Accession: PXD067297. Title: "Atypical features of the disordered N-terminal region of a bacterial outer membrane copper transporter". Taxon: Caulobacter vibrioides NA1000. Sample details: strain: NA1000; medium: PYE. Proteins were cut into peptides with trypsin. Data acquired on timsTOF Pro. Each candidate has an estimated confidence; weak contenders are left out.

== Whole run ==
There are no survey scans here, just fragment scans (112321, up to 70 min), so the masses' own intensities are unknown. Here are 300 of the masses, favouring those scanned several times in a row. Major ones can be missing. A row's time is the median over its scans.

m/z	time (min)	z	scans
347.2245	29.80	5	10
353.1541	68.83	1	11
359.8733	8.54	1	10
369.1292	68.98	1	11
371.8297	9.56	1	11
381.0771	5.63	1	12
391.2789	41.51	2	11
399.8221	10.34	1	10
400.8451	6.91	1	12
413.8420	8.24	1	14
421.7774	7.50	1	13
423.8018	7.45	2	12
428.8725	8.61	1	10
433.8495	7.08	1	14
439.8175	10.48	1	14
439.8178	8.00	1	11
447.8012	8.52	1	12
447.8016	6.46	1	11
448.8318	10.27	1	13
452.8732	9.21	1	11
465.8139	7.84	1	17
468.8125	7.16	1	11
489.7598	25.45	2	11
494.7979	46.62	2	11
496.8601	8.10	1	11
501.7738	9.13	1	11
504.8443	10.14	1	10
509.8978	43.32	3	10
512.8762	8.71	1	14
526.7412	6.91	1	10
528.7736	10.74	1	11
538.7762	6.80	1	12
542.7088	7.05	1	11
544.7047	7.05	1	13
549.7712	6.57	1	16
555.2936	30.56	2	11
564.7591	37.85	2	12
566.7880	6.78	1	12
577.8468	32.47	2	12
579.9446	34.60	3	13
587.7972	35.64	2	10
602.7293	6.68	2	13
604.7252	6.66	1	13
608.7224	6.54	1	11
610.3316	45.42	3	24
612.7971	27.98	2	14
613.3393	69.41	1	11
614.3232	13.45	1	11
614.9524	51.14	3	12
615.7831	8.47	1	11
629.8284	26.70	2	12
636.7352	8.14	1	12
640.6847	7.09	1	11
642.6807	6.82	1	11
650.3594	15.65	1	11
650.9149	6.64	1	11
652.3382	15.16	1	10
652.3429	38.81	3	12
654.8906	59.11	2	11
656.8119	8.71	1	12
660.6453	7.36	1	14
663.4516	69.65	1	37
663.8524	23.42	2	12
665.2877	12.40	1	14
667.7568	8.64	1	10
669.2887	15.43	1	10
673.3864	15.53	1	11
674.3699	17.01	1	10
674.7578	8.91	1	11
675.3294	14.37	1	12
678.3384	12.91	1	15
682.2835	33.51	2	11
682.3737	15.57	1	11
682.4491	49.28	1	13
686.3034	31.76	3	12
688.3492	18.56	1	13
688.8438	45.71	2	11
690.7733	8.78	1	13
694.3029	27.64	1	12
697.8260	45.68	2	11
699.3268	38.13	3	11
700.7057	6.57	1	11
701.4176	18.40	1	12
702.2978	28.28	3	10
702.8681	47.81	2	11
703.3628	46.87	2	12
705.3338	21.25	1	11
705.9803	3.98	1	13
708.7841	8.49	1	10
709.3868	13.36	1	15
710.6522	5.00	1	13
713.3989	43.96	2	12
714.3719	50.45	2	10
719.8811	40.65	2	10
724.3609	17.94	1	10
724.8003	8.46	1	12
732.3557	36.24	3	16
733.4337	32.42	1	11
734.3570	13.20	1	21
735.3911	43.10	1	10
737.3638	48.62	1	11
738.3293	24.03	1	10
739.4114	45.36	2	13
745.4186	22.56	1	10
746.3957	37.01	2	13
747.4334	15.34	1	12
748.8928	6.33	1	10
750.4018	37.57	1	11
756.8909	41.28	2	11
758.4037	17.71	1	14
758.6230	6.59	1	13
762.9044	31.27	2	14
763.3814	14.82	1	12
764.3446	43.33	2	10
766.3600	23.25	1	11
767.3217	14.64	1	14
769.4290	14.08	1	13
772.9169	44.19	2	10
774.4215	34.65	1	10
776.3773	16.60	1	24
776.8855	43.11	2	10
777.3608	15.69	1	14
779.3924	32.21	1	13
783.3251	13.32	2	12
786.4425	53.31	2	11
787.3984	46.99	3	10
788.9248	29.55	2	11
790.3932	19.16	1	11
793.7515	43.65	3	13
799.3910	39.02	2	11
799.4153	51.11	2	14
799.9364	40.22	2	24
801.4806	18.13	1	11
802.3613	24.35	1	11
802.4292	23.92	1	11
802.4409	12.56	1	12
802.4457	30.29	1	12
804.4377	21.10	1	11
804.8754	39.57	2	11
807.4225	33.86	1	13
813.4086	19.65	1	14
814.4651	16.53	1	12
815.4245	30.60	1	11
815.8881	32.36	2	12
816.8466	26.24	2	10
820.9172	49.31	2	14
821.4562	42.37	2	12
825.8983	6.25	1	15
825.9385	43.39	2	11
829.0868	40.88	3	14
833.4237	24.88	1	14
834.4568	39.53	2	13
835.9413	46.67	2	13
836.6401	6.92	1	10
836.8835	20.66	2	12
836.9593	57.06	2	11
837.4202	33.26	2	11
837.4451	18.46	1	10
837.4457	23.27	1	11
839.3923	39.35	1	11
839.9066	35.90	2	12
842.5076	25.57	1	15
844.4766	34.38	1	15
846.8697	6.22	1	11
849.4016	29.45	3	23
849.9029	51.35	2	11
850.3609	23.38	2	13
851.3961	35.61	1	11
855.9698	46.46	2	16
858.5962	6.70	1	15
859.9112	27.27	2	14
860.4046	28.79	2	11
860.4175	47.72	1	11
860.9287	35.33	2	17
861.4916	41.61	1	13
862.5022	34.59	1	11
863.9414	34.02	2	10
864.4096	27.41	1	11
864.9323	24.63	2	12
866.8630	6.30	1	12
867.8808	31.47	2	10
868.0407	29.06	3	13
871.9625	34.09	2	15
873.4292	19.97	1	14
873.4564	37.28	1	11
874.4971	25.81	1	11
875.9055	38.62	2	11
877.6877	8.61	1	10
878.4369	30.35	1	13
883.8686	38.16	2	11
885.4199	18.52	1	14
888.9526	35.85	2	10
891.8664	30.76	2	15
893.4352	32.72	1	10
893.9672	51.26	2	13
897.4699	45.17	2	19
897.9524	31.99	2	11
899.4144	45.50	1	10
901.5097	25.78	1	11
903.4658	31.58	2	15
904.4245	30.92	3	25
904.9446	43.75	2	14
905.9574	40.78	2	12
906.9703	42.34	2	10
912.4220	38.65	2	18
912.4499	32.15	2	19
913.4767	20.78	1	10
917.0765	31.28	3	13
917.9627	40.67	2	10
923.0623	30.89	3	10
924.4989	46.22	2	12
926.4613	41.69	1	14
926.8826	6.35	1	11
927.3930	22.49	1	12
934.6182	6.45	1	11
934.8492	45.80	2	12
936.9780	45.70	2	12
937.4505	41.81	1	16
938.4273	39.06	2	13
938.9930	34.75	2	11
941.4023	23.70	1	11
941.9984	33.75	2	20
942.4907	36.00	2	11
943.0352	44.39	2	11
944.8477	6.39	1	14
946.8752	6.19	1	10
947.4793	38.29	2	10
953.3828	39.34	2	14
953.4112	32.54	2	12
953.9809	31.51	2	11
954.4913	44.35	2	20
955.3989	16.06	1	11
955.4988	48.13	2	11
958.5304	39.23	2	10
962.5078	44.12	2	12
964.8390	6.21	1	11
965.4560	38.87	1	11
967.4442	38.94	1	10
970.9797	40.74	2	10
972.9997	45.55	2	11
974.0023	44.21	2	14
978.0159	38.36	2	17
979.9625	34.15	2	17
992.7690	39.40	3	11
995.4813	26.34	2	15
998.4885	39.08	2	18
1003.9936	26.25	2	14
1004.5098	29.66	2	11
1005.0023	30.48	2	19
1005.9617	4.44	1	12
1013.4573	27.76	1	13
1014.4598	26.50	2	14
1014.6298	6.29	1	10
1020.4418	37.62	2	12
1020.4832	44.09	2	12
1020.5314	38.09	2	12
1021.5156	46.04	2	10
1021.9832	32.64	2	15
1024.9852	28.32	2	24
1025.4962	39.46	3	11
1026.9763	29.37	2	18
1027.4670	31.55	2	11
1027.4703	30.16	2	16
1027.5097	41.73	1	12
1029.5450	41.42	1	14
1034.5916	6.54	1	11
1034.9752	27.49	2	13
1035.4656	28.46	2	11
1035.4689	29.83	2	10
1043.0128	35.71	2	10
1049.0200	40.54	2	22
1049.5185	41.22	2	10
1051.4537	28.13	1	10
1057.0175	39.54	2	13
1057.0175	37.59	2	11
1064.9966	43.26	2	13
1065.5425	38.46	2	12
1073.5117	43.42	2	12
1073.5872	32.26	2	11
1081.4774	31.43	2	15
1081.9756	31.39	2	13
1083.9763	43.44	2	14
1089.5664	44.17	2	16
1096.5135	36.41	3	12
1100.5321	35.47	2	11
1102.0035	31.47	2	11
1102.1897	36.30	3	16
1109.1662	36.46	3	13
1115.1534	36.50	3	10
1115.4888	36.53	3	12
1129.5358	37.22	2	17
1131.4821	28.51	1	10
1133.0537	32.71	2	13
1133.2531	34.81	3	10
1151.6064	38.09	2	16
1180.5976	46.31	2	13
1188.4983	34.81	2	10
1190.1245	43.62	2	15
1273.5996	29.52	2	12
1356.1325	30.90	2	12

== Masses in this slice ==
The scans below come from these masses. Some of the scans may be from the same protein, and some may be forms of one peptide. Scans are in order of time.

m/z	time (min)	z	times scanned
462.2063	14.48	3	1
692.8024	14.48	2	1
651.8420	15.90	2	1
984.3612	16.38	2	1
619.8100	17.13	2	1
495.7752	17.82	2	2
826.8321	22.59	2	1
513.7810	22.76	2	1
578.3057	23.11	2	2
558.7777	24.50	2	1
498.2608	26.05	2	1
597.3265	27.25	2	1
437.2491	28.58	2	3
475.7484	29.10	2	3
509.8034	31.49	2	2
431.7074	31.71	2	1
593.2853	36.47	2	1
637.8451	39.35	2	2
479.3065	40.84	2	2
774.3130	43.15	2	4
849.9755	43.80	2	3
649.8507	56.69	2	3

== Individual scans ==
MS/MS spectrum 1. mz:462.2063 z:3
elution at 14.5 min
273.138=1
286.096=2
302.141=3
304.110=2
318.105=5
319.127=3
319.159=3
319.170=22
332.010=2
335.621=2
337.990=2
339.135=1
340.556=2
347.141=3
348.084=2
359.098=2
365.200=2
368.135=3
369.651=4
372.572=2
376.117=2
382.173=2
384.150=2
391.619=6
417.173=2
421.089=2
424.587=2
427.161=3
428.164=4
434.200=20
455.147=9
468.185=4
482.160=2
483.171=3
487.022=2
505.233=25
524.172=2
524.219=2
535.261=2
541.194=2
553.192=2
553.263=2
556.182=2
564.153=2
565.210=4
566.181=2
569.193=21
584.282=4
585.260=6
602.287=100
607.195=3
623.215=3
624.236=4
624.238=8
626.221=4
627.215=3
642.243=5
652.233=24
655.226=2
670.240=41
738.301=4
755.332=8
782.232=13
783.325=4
Candidates, best first:
- SDDHNTIPADGSR (prob. 99%)
From: DNA gyrase subunit A (gyrA, A0A0H3C8L4)
Interpreted peaks: 602.287 [y6] | 670.240 [b6] | 505.233 [y5] | 652.233 [b6-H2O] | 319.170 [y3] | 569.193 [b5] | 434.200 [y4] | 455.147 [b4] | 755.332 [a7] | 585.260 [y6-NH3] | 642.243 [a6] | 468.185 [int(DHNT)] | 584.282 [y6-H2O] | 783.325 [b7] | 302.141 [y3-NH3] | 482.160 [int(DDHN)] | 541.194 [a5] | 335.621 [b6++] | 417.173 [y4-NH3]

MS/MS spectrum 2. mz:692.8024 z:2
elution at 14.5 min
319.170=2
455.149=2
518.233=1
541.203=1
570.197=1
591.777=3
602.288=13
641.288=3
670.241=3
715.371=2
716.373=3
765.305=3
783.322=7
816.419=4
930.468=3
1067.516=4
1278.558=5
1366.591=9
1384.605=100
Same neutral mass as scan 1, in a different charge state and at about the same time. Recurring here: scan 1's b4, b6, b7, y3 and y6.
Candidates, best first:
- SDDHNTIPADGSR (prob. 99%)
From: DNA gyrase subunit A (gyrA, A0A0H3C8L4)
Interpreted peaks: 1384.605 [parent] | 602.288 [y6] | 783.322 [b7] | 1067.516 [y10] | 816.419 [y8] | 670.241 [b6] | 591.777 [y11++] | 930.468 [y9] | 765.305 [b7-H2O] | 455.149 [b4] | 715.371 [y7] | 319.170 [y3]

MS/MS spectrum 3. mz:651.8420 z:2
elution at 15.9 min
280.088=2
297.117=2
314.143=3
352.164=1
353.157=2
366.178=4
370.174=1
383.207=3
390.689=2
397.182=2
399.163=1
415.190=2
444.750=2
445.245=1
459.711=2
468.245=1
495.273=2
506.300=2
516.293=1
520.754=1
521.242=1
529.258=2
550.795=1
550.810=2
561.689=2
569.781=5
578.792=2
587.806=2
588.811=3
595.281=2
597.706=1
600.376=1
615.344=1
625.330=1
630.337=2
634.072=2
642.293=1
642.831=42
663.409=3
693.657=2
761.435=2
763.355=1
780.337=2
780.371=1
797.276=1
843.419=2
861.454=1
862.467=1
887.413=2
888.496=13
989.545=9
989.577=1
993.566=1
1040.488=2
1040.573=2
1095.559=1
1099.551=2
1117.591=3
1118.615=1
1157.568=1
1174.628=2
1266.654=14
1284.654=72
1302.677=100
Candidates, best first:
- QGQTPERPYVK (prob. 99%)
From: DNA gyrase subunit A (gyrA, A0A0H3C8L4)
Interpreted peaks: 1302.677 [parent] | 642.831 [parent-H2O++] | 888.496 [y7] | 989.545 [y8] | 569.781 [b10-H2O++] | 314.143 [b3] | 1117.591 [y9] | 383.207 [int(PER)] | 587.806 [y10++] | 506.300 [y4] | 578.792 [b10++] | 1040.488 [b9-NH3] | 297.117 [b3-NH3] | 444.750 [y7++] | 415.190 [b4] | 397.182 [b4-H2O] | 1174.628 [y10] | 495.273 [y8++] | 529.258 [b9++] | 390.689 [b7-NH3++] | 550.795 [y9-NH3++] | 516.293 [int(RPYV)] | 520.754 [b9-NH3++] | 780.371 [b7-NH3]

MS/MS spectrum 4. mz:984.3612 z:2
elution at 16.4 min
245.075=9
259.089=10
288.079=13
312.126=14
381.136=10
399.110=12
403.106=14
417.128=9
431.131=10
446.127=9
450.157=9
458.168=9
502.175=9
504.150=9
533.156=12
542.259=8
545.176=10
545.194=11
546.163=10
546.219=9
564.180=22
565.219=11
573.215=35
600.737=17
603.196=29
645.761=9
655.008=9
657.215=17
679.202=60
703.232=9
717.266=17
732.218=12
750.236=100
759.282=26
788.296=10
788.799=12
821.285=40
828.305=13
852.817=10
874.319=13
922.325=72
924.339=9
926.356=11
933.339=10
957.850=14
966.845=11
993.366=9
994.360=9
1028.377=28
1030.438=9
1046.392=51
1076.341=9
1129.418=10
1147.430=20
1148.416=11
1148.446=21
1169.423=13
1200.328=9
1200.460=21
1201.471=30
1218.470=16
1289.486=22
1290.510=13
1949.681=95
Candidates, best first:
- AADGEEGEDTATAADDGDEE (prob. 90%)
From: DNA gyrase subunit A (gyrA, A0A0H3C8L4)
Interpreted peaks: 750.236 [y7] | 922.325 [y9] | 679.202 [y6] | 1046.392 [b11] | 821.285 [y8] | 573.215 [b6] | 1201.471 [b13-H2O 13C] | 1028.377 [b11-H2O] | 759.282 [b8] | 564.180 [y5] | 1200.460 [b13-H2O] | 1147.430 [b12] | 1218.470 [b13] | 403.106 [int(DDGD)] | 874.319 [b9] | 732.218 [y7-H2O] | 1129.418 [b12-H2O] | 546.163 [y5-H2O] | 259.089 [y2-H2O] | 417.128 [int(DGDE)] | 245.075 [int(ED)] | 993.366 [y10]

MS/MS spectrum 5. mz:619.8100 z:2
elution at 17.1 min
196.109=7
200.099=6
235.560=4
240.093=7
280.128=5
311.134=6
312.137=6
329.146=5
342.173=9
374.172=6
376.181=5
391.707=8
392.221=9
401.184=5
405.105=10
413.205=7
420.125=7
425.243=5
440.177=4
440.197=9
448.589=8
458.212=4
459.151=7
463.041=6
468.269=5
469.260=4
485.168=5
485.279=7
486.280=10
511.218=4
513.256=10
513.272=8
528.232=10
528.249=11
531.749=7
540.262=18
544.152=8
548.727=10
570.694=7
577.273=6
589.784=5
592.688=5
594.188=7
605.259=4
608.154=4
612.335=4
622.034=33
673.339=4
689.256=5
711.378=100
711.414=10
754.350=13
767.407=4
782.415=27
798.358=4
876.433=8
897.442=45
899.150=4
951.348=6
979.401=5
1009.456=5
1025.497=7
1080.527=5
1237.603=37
Candidates, best first:
- AAAQDAPEPVGGR (prob. 70%)
- something else (prob. 30%)
From: CBS pair-family sensor histidine kinase/receiver domain protein (CCNA_03265, A0A0H3CCV4), if the peptide is right
Interpreted peaks: 711.378 [y7] | 897.442 [y9] | 782.415 [y8] | 540.262 [y11-NH3++] | 754.350 [b8] | 528.249 [b6] | 513.256 [y10++] | 342.173 [b4] | 391.707 [y8++] | 1025.497 [y10] | 485.279 [y5] | 196.109 [b3-H2O] | 511.218 [b6-NH3] | 440.177 [b5-NH3]

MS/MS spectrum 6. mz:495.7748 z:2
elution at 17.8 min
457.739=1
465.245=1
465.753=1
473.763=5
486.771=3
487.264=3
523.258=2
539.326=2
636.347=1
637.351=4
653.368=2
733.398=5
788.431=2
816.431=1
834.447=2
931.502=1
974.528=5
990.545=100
Candidates, best first:
- RTPLANYR (prob. 99%)
From: DNA gyrase subunit A (gyrA, A0A0H3C8L4)
Interpreted peaks: 990.545 [parent] | 733.398 [y6] | 487.264 [parent-NH3++] | 486.771 [parent-H2O++] | 834.447 [y7] | 653.368 [b6] | 523.258 [y4] | 539.326 [b5] | 816.431 [b7] | 636.347 [y5]

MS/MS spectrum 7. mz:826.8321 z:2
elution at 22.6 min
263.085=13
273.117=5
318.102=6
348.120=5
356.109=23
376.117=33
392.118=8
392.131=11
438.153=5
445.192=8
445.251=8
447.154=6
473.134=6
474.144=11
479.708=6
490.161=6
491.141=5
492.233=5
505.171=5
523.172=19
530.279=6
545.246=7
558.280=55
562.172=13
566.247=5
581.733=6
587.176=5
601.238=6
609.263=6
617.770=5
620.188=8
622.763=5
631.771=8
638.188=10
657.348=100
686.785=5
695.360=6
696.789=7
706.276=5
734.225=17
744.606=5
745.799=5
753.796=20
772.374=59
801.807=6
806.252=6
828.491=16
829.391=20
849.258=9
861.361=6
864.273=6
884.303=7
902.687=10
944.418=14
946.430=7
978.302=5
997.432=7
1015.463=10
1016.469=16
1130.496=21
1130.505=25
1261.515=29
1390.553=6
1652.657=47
Candidates, best first:
- RC(cam)QIVDGDADMEDE (prob. 99%)
From: DNA gyrase subunit A (gyrA, A0A0H3C8L4)
Interpreted peaks: 657.348 [b5] | 772.374 [b6] | 558.280 [b4] | 376.117 [int(DME)] | 1261.515 [b11] | 1130.496 [b10] | 829.391 [b7] | 523.172 [y4] | 944.418 [b8] | 263.085 [y2] | 392.131 [y3] | 638.188 [y5] | 1015.463 [b9] | 445.192 [b3] | 620.188 [y5-H2O] | 997.432 [b9-H2O] | 806.252 [y7-H2O] | 447.154 [int(ADME)] | 1390.553 [b12] | 978.302 [y9-H2O] | 622.763 [b11-NH3++] | 686.785 [b12-H2O++] | 491.141 [int(DMED)]

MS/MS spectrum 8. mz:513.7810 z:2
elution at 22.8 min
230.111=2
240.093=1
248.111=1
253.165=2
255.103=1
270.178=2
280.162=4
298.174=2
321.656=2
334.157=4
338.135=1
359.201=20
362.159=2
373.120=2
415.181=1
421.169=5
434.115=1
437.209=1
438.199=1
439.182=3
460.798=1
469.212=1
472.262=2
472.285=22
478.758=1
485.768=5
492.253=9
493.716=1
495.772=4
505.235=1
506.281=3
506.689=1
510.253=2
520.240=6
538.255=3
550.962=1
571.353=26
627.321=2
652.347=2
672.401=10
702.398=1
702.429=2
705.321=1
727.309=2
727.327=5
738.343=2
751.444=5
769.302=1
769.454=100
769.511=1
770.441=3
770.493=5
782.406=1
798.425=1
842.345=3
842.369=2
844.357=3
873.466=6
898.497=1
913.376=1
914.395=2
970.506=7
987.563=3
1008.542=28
Candidates, best first:
- QEPTVLPSR (prob. 99%)
From: DNA gyrase subunit A (gyrA, A0A0H3C8L4)
Interpreted peaks: 769.454 [y7] | 571.353 [y5] | 472.285 [y4] | 359.201 [y3] | 672.401 [y6] | 751.444 [y7-H2O] | 280.162 [int(PTV-H2O)] | 439.182 [b4-NH3] | 230.111 [a2] | 298.174 [int(PTV)] | 438.199 [b4-H2O] | 898.497 [y8] | 338.135 [b3-NH3]

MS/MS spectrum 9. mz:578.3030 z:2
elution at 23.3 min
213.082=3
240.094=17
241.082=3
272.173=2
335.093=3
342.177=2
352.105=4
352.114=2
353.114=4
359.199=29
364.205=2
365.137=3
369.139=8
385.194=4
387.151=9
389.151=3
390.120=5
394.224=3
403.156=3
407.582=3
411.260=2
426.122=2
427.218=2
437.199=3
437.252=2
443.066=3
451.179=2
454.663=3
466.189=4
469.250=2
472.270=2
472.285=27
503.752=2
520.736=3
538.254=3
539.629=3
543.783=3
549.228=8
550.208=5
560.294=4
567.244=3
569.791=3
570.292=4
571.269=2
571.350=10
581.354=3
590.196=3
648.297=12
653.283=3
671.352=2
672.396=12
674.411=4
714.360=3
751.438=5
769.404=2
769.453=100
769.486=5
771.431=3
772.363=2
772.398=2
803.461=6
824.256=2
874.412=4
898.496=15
Against scan 8, the neutral mass is about 129.04 Da heavier. The peaks in common include scan 8's y3, y4, y5, y6, y7 and y8.
Candidates, best first:
- EQEPTVLPSR (prob. 99%)
From: DNA gyrase subunit A (gyrA, A0A0H3C8L4)
Interpreted peaks: 769.453 [y7] | 359.199 [y3] | 472.285 [y4] | 240.094 [b2-H2O] | 898.496 [y8] | 672.396 [y6] | 571.350 [y5] | 387.151 [b3] | 369.139 [b3-H2O] | 751.438 [y7-H2O] | 466.189 [b4-H2O] | 567.244 [b5-H2O] | 241.082 [b2-NH3] | 569.791 [parent-NH3++] | 427.218 [int(EPTV)] | 342.177 [y3-NH3] | 411.260 [int(PTVL)]

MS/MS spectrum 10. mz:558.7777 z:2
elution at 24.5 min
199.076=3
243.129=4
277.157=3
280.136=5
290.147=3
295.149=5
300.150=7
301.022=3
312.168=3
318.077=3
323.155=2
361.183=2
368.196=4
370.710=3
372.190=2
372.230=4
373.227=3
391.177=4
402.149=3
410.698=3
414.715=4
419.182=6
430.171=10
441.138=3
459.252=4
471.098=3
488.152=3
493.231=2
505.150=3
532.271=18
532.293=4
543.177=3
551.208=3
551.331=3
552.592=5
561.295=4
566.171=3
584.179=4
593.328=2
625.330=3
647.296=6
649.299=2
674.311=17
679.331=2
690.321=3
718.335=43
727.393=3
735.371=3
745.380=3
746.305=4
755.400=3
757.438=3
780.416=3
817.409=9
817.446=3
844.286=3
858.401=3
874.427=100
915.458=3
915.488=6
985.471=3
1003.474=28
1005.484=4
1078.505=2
Candidates, best first:
- IEGVADIRDE (prob. 99%)
From: DNA gyrase subunit A (gyrA, A0A0H3C8L4)
Interpreted peaks: 874.427 [y8] | 718.335 [y6] | 1003.474 [y9] | 532.271 [y4] | 817.409 [y7] | 300.150 [b3] | 647.296 [y5] | 419.182 [y3] | 243.129 [b2] | 985.471 [y9-H2O] | 493.231 [y9-H2O++]

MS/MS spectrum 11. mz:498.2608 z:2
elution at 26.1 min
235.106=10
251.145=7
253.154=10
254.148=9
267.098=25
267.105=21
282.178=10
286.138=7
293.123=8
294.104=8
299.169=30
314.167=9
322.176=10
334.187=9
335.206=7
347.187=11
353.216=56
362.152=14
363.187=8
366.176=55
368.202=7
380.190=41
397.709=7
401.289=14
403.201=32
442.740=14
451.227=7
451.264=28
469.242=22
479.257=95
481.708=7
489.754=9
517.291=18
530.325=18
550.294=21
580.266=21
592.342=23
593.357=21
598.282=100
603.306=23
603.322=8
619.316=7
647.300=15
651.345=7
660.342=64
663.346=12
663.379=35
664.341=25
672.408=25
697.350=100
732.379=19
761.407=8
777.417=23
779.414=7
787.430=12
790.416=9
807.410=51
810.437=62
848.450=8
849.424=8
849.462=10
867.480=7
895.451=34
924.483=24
Candidates, best first:
- ANLVEHIAE (prob. 99%)
From: DNA gyrase subunit A (gyrA, A0A0H3C8L4)
Interpreted peaks: 598.282 [y5] | 697.350 [y6] | 479.257 [int(LVEH)] | 810.437 [y7] | 366.176 [int(VEH)] | 380.190 [int(EHI)] | 299.169 [b3] | 664.341 [b6] | 924.483 [y8] | 777.417 [b7] | 469.242 [y4] | 580.266 [y5-H2O] | 489.754 [parent-NH3++] | 314.167 [y3-H2O] | 848.450 [b8] | 451.227 [y4-H2O]

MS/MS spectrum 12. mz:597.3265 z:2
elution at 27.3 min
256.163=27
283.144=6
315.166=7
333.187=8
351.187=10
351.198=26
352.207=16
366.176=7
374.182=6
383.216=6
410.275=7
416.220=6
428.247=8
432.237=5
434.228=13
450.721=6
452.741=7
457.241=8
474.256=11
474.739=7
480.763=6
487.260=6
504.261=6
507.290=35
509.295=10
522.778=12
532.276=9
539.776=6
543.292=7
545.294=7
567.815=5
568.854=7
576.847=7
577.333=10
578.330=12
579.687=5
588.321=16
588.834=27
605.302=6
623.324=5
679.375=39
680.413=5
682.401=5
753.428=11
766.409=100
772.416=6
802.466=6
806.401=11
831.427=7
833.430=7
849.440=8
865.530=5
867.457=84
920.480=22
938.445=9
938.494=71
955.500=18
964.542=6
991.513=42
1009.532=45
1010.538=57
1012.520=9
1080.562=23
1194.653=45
Candidates, best first:
- LAAATSTAGVFGK (prob. 99%)
From: Isoaspartyl peptidase (CCNA_00096, A0A0H3C578)
Interpreted peaks: 766.409 [y8] | 867.457 [y9] | 938.494 [y10] | 1009.532 [y11] | 991.513 [y11-H2O] | 679.375 [y7] | 507.290 [y5] | 256.163 [b3] | 351.198 [y3] | 1080.562 [y12] | 920.480 [y10-H2O] | 588.321 [parent-H2O++] | 434.228 [y9++] | 578.330 [y6] | 532.276 [y12-NH3++] | 428.247 [b5] | 849.440 [y9-H2O] | 315.166 [int(AAAT)]

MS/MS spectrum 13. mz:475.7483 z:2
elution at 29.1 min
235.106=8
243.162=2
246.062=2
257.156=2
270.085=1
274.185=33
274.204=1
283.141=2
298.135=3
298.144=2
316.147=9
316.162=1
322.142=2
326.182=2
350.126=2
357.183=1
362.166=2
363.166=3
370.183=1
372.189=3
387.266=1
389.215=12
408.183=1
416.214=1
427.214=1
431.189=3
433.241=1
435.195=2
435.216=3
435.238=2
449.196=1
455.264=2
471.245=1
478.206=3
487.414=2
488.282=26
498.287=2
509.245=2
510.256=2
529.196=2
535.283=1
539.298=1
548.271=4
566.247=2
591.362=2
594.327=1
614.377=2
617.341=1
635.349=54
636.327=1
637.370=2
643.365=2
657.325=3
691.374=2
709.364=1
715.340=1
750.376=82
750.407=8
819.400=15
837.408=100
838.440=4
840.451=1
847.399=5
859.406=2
Candidates, best first:
- LSDFVDVR (prob. 99%)
From: DNA gyrase subunit A (gyrA, A0A0H3C8L4)
Interpreted peaks: 837.408 [y7] | 750.376 [y6] | 635.349 [y5] | 274.185 [y2] | 488.282 [y4] | 819.400 [y7-H2O] | 389.215 [y3] | 316.147 [b3] | 372.189 [y3-NH3] | 617.341 [y5-H2O]

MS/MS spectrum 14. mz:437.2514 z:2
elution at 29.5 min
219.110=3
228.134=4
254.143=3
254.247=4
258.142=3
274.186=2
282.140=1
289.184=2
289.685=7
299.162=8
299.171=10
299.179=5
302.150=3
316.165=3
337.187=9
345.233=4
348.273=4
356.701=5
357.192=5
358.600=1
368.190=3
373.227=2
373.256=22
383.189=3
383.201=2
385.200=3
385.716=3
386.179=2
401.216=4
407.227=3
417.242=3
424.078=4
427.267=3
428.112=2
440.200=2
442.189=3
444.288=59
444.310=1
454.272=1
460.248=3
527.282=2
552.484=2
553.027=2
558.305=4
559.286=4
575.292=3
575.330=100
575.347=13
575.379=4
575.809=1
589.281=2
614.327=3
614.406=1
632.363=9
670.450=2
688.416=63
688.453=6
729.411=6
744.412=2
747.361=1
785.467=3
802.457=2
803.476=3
Candidates, best first:
- ANIMAVVR (prob. 99%)
From: DNA gyrase subunit A (gyrA, A0A0H3C8L4)
Interpreted peaks: 575.330 [y5] | 688.416 [y6] | 444.288 [y4] | 373.256 [y3] | 299.171 [b3] | 228.134 [int(NI)] | 558.305 [y5-NH3] | 427.267 [y4-NH3] | 302.150 [int(MAV)] | 274.186 [y2] | 802.457 [y7] | 282.140 [b3-NH3]

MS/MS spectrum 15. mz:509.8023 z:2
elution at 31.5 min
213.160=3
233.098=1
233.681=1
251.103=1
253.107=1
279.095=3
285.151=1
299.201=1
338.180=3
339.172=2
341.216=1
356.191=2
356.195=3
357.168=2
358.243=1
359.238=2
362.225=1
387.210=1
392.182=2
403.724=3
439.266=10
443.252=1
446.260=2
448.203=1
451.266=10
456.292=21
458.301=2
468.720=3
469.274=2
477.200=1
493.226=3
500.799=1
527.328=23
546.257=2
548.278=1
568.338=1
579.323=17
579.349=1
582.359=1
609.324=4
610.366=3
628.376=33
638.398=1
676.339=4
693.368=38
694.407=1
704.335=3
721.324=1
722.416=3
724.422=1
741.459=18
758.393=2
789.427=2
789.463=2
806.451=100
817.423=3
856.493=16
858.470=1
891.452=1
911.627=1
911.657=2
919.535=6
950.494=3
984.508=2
Candidates, best first:
- VILNQLYR (prob. 99%)
From: DNA gyrase subunit A (gyrA, A0A0H3C8L4)
Interpreted peaks: 806.451 [y6] | 693.368 [y5] | 579.323 [y4] | 451.266 [y3] | 919.535 [y7] | 676.339 [y5-NH3] | 213.160 [b2] | 403.724 [y6++] | 338.180 [y2] | 356.191 [int(LNQ)] | 789.427 [y6-NH3] | 469.274 [int(ILNQ)] | 568.338 [b5] | 341.216 [int(ILN)] | 500.799 [parent-H2O++]

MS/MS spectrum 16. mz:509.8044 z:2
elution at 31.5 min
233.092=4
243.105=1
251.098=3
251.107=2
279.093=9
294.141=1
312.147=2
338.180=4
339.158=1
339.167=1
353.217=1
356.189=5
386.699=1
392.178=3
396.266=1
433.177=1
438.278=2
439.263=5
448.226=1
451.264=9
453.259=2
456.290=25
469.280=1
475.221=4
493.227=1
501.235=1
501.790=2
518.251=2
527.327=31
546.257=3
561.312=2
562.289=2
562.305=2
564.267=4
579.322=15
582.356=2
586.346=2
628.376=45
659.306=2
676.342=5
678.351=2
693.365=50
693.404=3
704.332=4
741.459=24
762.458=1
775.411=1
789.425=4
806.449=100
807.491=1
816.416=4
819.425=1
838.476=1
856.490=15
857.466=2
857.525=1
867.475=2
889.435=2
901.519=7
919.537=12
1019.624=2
The same precursor as scan 15 and at about the same time. The peaks in common include that scan's y2, y3, y4, y5, y6 and y7.
Candidates, best first:
- VILNQLYR (prob. 99%)
From: DNA gyrase subunit A (gyrA, A0A0H3C8L4)
Interpreted peaks: 806.449 [y6] | 693.365 [y5] | 579.322 [y4] | 919.537 [y7] | 451.264 [y3] | 676.342 [y5-NH3] | 356.189 [int(LNQ)] | 789.425 [y6-NH3] | 338.180 [y2] | 561.312 [y4-H2O]

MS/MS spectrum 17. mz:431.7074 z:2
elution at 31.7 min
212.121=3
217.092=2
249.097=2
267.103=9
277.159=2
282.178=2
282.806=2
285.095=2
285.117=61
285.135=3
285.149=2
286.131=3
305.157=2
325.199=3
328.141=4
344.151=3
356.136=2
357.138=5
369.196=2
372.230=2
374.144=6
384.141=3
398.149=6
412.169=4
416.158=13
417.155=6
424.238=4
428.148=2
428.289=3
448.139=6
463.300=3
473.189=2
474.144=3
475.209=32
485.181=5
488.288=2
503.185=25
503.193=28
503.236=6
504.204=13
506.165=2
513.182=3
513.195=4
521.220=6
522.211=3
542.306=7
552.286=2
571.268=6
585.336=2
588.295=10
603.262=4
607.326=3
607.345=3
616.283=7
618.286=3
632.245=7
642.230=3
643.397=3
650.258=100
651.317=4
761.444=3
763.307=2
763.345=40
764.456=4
Candidates, best first:
- VLFSMHE (prob. 99%)
From: DNA gyrase subunit A (gyrA, A0A0H3C8L4)
Interpreted peaks: 650.258 [y5] | 285.117 [y2] | 763.345 [y6] | 503.193 [y4] | 416.158 [y3] | 632.245 [y5-H2O] | 398.149 [y3-H2O] | 485.181 [y4-H2O] | 356.136 [int(SMH)]

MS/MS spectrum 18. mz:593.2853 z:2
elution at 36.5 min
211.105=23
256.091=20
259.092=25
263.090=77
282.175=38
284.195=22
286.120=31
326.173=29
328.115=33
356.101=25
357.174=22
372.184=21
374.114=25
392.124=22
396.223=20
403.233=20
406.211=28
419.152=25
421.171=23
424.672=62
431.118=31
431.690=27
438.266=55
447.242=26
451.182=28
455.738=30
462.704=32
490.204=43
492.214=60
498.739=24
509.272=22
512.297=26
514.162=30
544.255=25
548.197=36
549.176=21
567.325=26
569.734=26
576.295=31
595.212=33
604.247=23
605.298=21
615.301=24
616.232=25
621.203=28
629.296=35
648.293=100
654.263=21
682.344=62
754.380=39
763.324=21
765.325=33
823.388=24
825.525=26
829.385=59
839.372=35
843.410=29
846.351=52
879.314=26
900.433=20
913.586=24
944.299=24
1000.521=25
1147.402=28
Candidates, best first:
- GDIAPINIEDE (prob. 65%)
- something else (prob. 35%)
From: DNA gyrase subunit A (gyrA, A0A0H3C8L4), if the peptide is right
Interpreted peaks: 263.090 [y2] | 829.385 [y7] | 567.325 [b6] | 374.114 [y3-H2O] | 392.124 [y3] | 357.174 [b4] | 900.433 [y8]

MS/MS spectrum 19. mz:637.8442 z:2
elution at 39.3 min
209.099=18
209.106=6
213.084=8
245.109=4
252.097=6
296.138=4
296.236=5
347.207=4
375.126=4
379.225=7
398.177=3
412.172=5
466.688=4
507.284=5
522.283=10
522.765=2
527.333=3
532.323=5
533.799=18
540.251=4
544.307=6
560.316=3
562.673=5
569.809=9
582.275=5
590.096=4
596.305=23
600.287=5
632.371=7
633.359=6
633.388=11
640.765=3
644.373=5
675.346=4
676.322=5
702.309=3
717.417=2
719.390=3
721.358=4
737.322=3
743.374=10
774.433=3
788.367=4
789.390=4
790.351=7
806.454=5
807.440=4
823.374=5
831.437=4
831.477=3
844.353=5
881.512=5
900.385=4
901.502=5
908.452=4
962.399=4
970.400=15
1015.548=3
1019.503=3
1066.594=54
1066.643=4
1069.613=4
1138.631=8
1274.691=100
Candidates, best first:
- HAPLLFFTSGGK (prob. 30%)
- something else (prob. 70%)
From: DNA gyrase subunit A (gyrA, A0A0H3C8L4), if the peptide is right
Interpreted peaks: 1274.691 [parent] | 1066.594 [y10] | 596.305 [y6] | 533.799 [y10++] | 743.374 [y7] | 209.106 [b2] | 532.323 [b5] | 560.316 [y11-H2O++]

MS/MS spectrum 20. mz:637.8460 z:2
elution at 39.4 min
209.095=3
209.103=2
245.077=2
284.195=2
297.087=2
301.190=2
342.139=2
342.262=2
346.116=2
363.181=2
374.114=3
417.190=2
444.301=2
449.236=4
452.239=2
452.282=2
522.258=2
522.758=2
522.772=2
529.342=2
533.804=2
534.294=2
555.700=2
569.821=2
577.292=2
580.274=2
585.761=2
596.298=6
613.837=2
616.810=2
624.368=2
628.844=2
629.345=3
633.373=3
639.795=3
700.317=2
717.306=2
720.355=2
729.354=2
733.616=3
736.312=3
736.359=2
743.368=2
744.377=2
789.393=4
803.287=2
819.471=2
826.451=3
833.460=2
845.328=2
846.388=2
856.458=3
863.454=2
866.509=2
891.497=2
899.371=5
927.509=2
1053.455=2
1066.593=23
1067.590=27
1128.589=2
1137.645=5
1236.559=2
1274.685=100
Candidates, best first:
- HAPLLFFTSGGK (prob. 99%)
From: DNA gyrase subunit A (gyrA, A0A0H3C8L4)
Interpreted peaks: 1274.685 [parent] | 1067.590 [y10 13C] | 1066.593 [y10] | 596.298 [y6] | 1137.645 [y11] | 449.236 [y5] | 856.458 [y8] | 629.345 [parent-NH3++] | 826.451 [b7] | 533.804 [y10++] | 927.509 [b8] | 1128.589 [b11] | 209.103 [b2] | 743.368 [y7] | 628.844 [parent-H2O++] | 363.181 [y7-H2O++]

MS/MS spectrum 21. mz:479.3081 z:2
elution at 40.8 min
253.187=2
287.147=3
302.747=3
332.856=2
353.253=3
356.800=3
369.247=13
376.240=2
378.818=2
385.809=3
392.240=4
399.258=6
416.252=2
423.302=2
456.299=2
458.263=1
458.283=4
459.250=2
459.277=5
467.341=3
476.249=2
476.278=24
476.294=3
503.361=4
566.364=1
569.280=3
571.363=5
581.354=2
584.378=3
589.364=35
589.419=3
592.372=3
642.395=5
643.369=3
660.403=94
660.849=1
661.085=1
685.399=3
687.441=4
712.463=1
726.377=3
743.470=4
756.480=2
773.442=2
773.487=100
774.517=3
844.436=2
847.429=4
Candidates, best first:
- AILALTLSR (prob. 99%)
From: DNA gyrase subunit A (gyrA, A0A0H3C8L4)
Interpreted peaks: 773.487 [y7] | 660.403 [y6] | 589.364 [y5] | 476.278 [y4] | 369.247 [b4] | 399.258 [int(LALT)] | 571.363 [y5-H2O] | 642.395 [y6-H2O] | 643.369 [y6-NH3] | 459.250 [y4-NH3]

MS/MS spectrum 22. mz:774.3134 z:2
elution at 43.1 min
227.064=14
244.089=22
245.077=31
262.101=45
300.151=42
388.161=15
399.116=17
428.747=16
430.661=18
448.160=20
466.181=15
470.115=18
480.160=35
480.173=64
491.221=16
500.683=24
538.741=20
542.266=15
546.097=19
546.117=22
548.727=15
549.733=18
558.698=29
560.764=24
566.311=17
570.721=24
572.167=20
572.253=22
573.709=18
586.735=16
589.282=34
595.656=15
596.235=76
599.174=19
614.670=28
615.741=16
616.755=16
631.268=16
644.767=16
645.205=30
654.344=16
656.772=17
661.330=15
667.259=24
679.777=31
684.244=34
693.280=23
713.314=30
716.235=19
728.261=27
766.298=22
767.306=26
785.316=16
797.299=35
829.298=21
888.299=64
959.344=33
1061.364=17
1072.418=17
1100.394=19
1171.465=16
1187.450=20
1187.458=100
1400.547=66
Candidates, best first: no reliable match

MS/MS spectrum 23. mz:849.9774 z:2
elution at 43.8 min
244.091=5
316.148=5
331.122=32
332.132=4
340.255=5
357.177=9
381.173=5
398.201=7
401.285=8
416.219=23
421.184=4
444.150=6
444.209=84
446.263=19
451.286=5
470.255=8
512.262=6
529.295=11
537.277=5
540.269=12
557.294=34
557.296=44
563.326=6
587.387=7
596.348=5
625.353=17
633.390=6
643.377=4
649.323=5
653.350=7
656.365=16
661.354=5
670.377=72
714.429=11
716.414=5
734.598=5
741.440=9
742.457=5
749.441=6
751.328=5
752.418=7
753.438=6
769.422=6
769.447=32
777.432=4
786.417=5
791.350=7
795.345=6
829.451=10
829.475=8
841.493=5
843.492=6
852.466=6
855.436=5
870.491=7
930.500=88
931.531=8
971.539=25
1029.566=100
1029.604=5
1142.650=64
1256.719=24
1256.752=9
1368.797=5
Candidates, best first:
- SDQILLVTDQGQLIR (prob. 99%)
From: DNA gyrase subunit A (gyrA, A0A0H3C8L4)
Interpreted peaks: 1029.566 [y9] | 930.500 [y8] | 444.209 [b4] | 670.377 [b6] | 1142.650 [y10] | 557.294 [b5] | 769.447 [b7] | 331.122 [b3] | 540.269 [b5-NH3] | 714.429 [y6] | 529.295 [a5] | 829.451 [y7] | 357.177 [int(DQI)] | 401.285 [y3] | 752.418 [b7-NH3] | 653.350 [b6-NH3] | 870.491 [b8] | 244.091 [int(DQ)] | 316.148 [int(VTD)]

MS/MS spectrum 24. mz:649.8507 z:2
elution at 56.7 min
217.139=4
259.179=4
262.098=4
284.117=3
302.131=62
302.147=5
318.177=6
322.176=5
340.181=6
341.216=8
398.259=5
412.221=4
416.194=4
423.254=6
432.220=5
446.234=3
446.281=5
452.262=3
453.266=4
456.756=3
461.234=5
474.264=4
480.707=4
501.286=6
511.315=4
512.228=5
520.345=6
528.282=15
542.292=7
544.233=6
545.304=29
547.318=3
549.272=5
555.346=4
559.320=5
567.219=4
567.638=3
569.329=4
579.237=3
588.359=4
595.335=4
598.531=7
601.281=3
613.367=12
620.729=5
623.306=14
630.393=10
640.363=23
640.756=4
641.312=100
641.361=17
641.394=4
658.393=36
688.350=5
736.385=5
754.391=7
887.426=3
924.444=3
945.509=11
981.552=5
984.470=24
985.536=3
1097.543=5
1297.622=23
Candidates, best first:
- AFVNLLPIEPGE (prob. 85%)
- something else (prob. 15%)
From: DNA gyrase subunit A (gyrA, A0A0H3C8L4)
Interpreted peaks: 641.312 [y6] | 302.131 [y3] | 658.393 [b6] | 545.304 [b5] | 641.361 [b6-NH3] | 528.282 [b5-NH3] | 623.306 [y6-H2O] | 630.393 [a6] | 341.216 [int(NLL)] | 754.391 [y7] | 318.177 [b3] | 340.181 [int(PIE)] | 432.220 [b4] | 736.385 [y7-H2O] | 474.264 [int(FVNL)] | 453.266 [int(LPIE)] | 284.117 [y3-H2O]

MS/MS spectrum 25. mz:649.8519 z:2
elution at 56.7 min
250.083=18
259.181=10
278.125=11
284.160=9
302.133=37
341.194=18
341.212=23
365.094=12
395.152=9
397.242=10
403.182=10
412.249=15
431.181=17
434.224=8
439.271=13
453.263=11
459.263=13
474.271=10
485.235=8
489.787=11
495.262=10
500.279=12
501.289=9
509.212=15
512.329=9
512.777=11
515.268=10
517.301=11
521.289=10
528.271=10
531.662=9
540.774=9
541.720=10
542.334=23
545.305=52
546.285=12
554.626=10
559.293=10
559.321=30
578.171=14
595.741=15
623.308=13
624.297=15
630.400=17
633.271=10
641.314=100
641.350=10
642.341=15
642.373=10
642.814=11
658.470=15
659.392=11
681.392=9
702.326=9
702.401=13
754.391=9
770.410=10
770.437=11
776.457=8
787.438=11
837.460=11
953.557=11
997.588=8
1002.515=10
Same precursor as scan 24 and at about the same time. Recurring here: scan 24's b5, y3, y6 and y7.
Candidates, best first:
- AFVNLLPIEPGE (prob. 60%)
- something else (prob. 40%)
From: DNA gyrase subunit A (gyrA, A0A0H3C8L4), if the peptide is right
Interpreted peaks: 641.314 [y6] | 545.305 [b5] | 302.133 [y3] | 431.181 [y4] | 623.308 [y6-H2O] | 528.271 [b5-NH3] | 641.350 [parent-NH3++] | 474.271 [int(FVNL)] | 754.391 [y7] | 997.588 [b9]

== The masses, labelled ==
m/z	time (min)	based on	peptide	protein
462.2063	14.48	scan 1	SDDHNTIPADGSR	gyrA
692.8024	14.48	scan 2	SDDHNTIPADGSR	gyrA
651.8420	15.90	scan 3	QGQTPERPYVK	gyrA
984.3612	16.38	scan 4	AADGEEGEDTATAADDGDEE	gyrA
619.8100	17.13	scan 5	AAAQDAPEPVGGR (uncertain)	CBS pair-family sensor histidine kinase/receiver domain protein (A0A0H3CCV4), if the peptide is right
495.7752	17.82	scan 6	RTPLANYR	gyrA
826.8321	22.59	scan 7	RC(cam)QIVDGDADMEDE	gyrA
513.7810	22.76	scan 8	QEPTVLPSR	gyrA
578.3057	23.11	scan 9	EQEPTVLPSR	gyrA
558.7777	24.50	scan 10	IEGVADIRDE	gyrA
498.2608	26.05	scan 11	ANLVEHIAE	gyrA
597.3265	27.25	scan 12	LAAATSTAGVFGK	Isoaspartyl peptidase (A0A0H3C578)
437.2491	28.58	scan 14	ANIMAVVR	gyrA
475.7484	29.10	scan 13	LSDFVDVR	gyrA
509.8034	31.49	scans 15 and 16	VILNQLYR	gyrA
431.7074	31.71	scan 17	VLFSMHE	gyrA
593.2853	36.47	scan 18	GDIAPINIEDE (uncertain)	gyrA, if the peptide is right
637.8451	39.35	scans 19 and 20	HAPLLFFTSGGK	gyrA
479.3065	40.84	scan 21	AILALTLSR	gyrA
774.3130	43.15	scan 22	unknown	-
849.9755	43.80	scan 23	SDQILLVTDQGQLIR	gyrA
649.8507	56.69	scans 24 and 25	AFVNLLPIEPGE	gyrA

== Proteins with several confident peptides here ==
- Scans 1, 2, 3, 4, 6, 7, 8, 9, 10, 11, 13, 14, 15, 16, 17, 20, 21, 23 and 24: 17 peptides of DNA gyrase subunit A (gyrA, A0A0H3C8L4). These scans cover residues 2-14, 57-74, 162-171, 279-287, 294-303, 323-330, 457-465, 496-503, 518-531, 551-558, 587-598, 618-629, 663-670, 765-784 and 853-867 of its 919 residues. Scans 18, 19 and 25 may belong here too.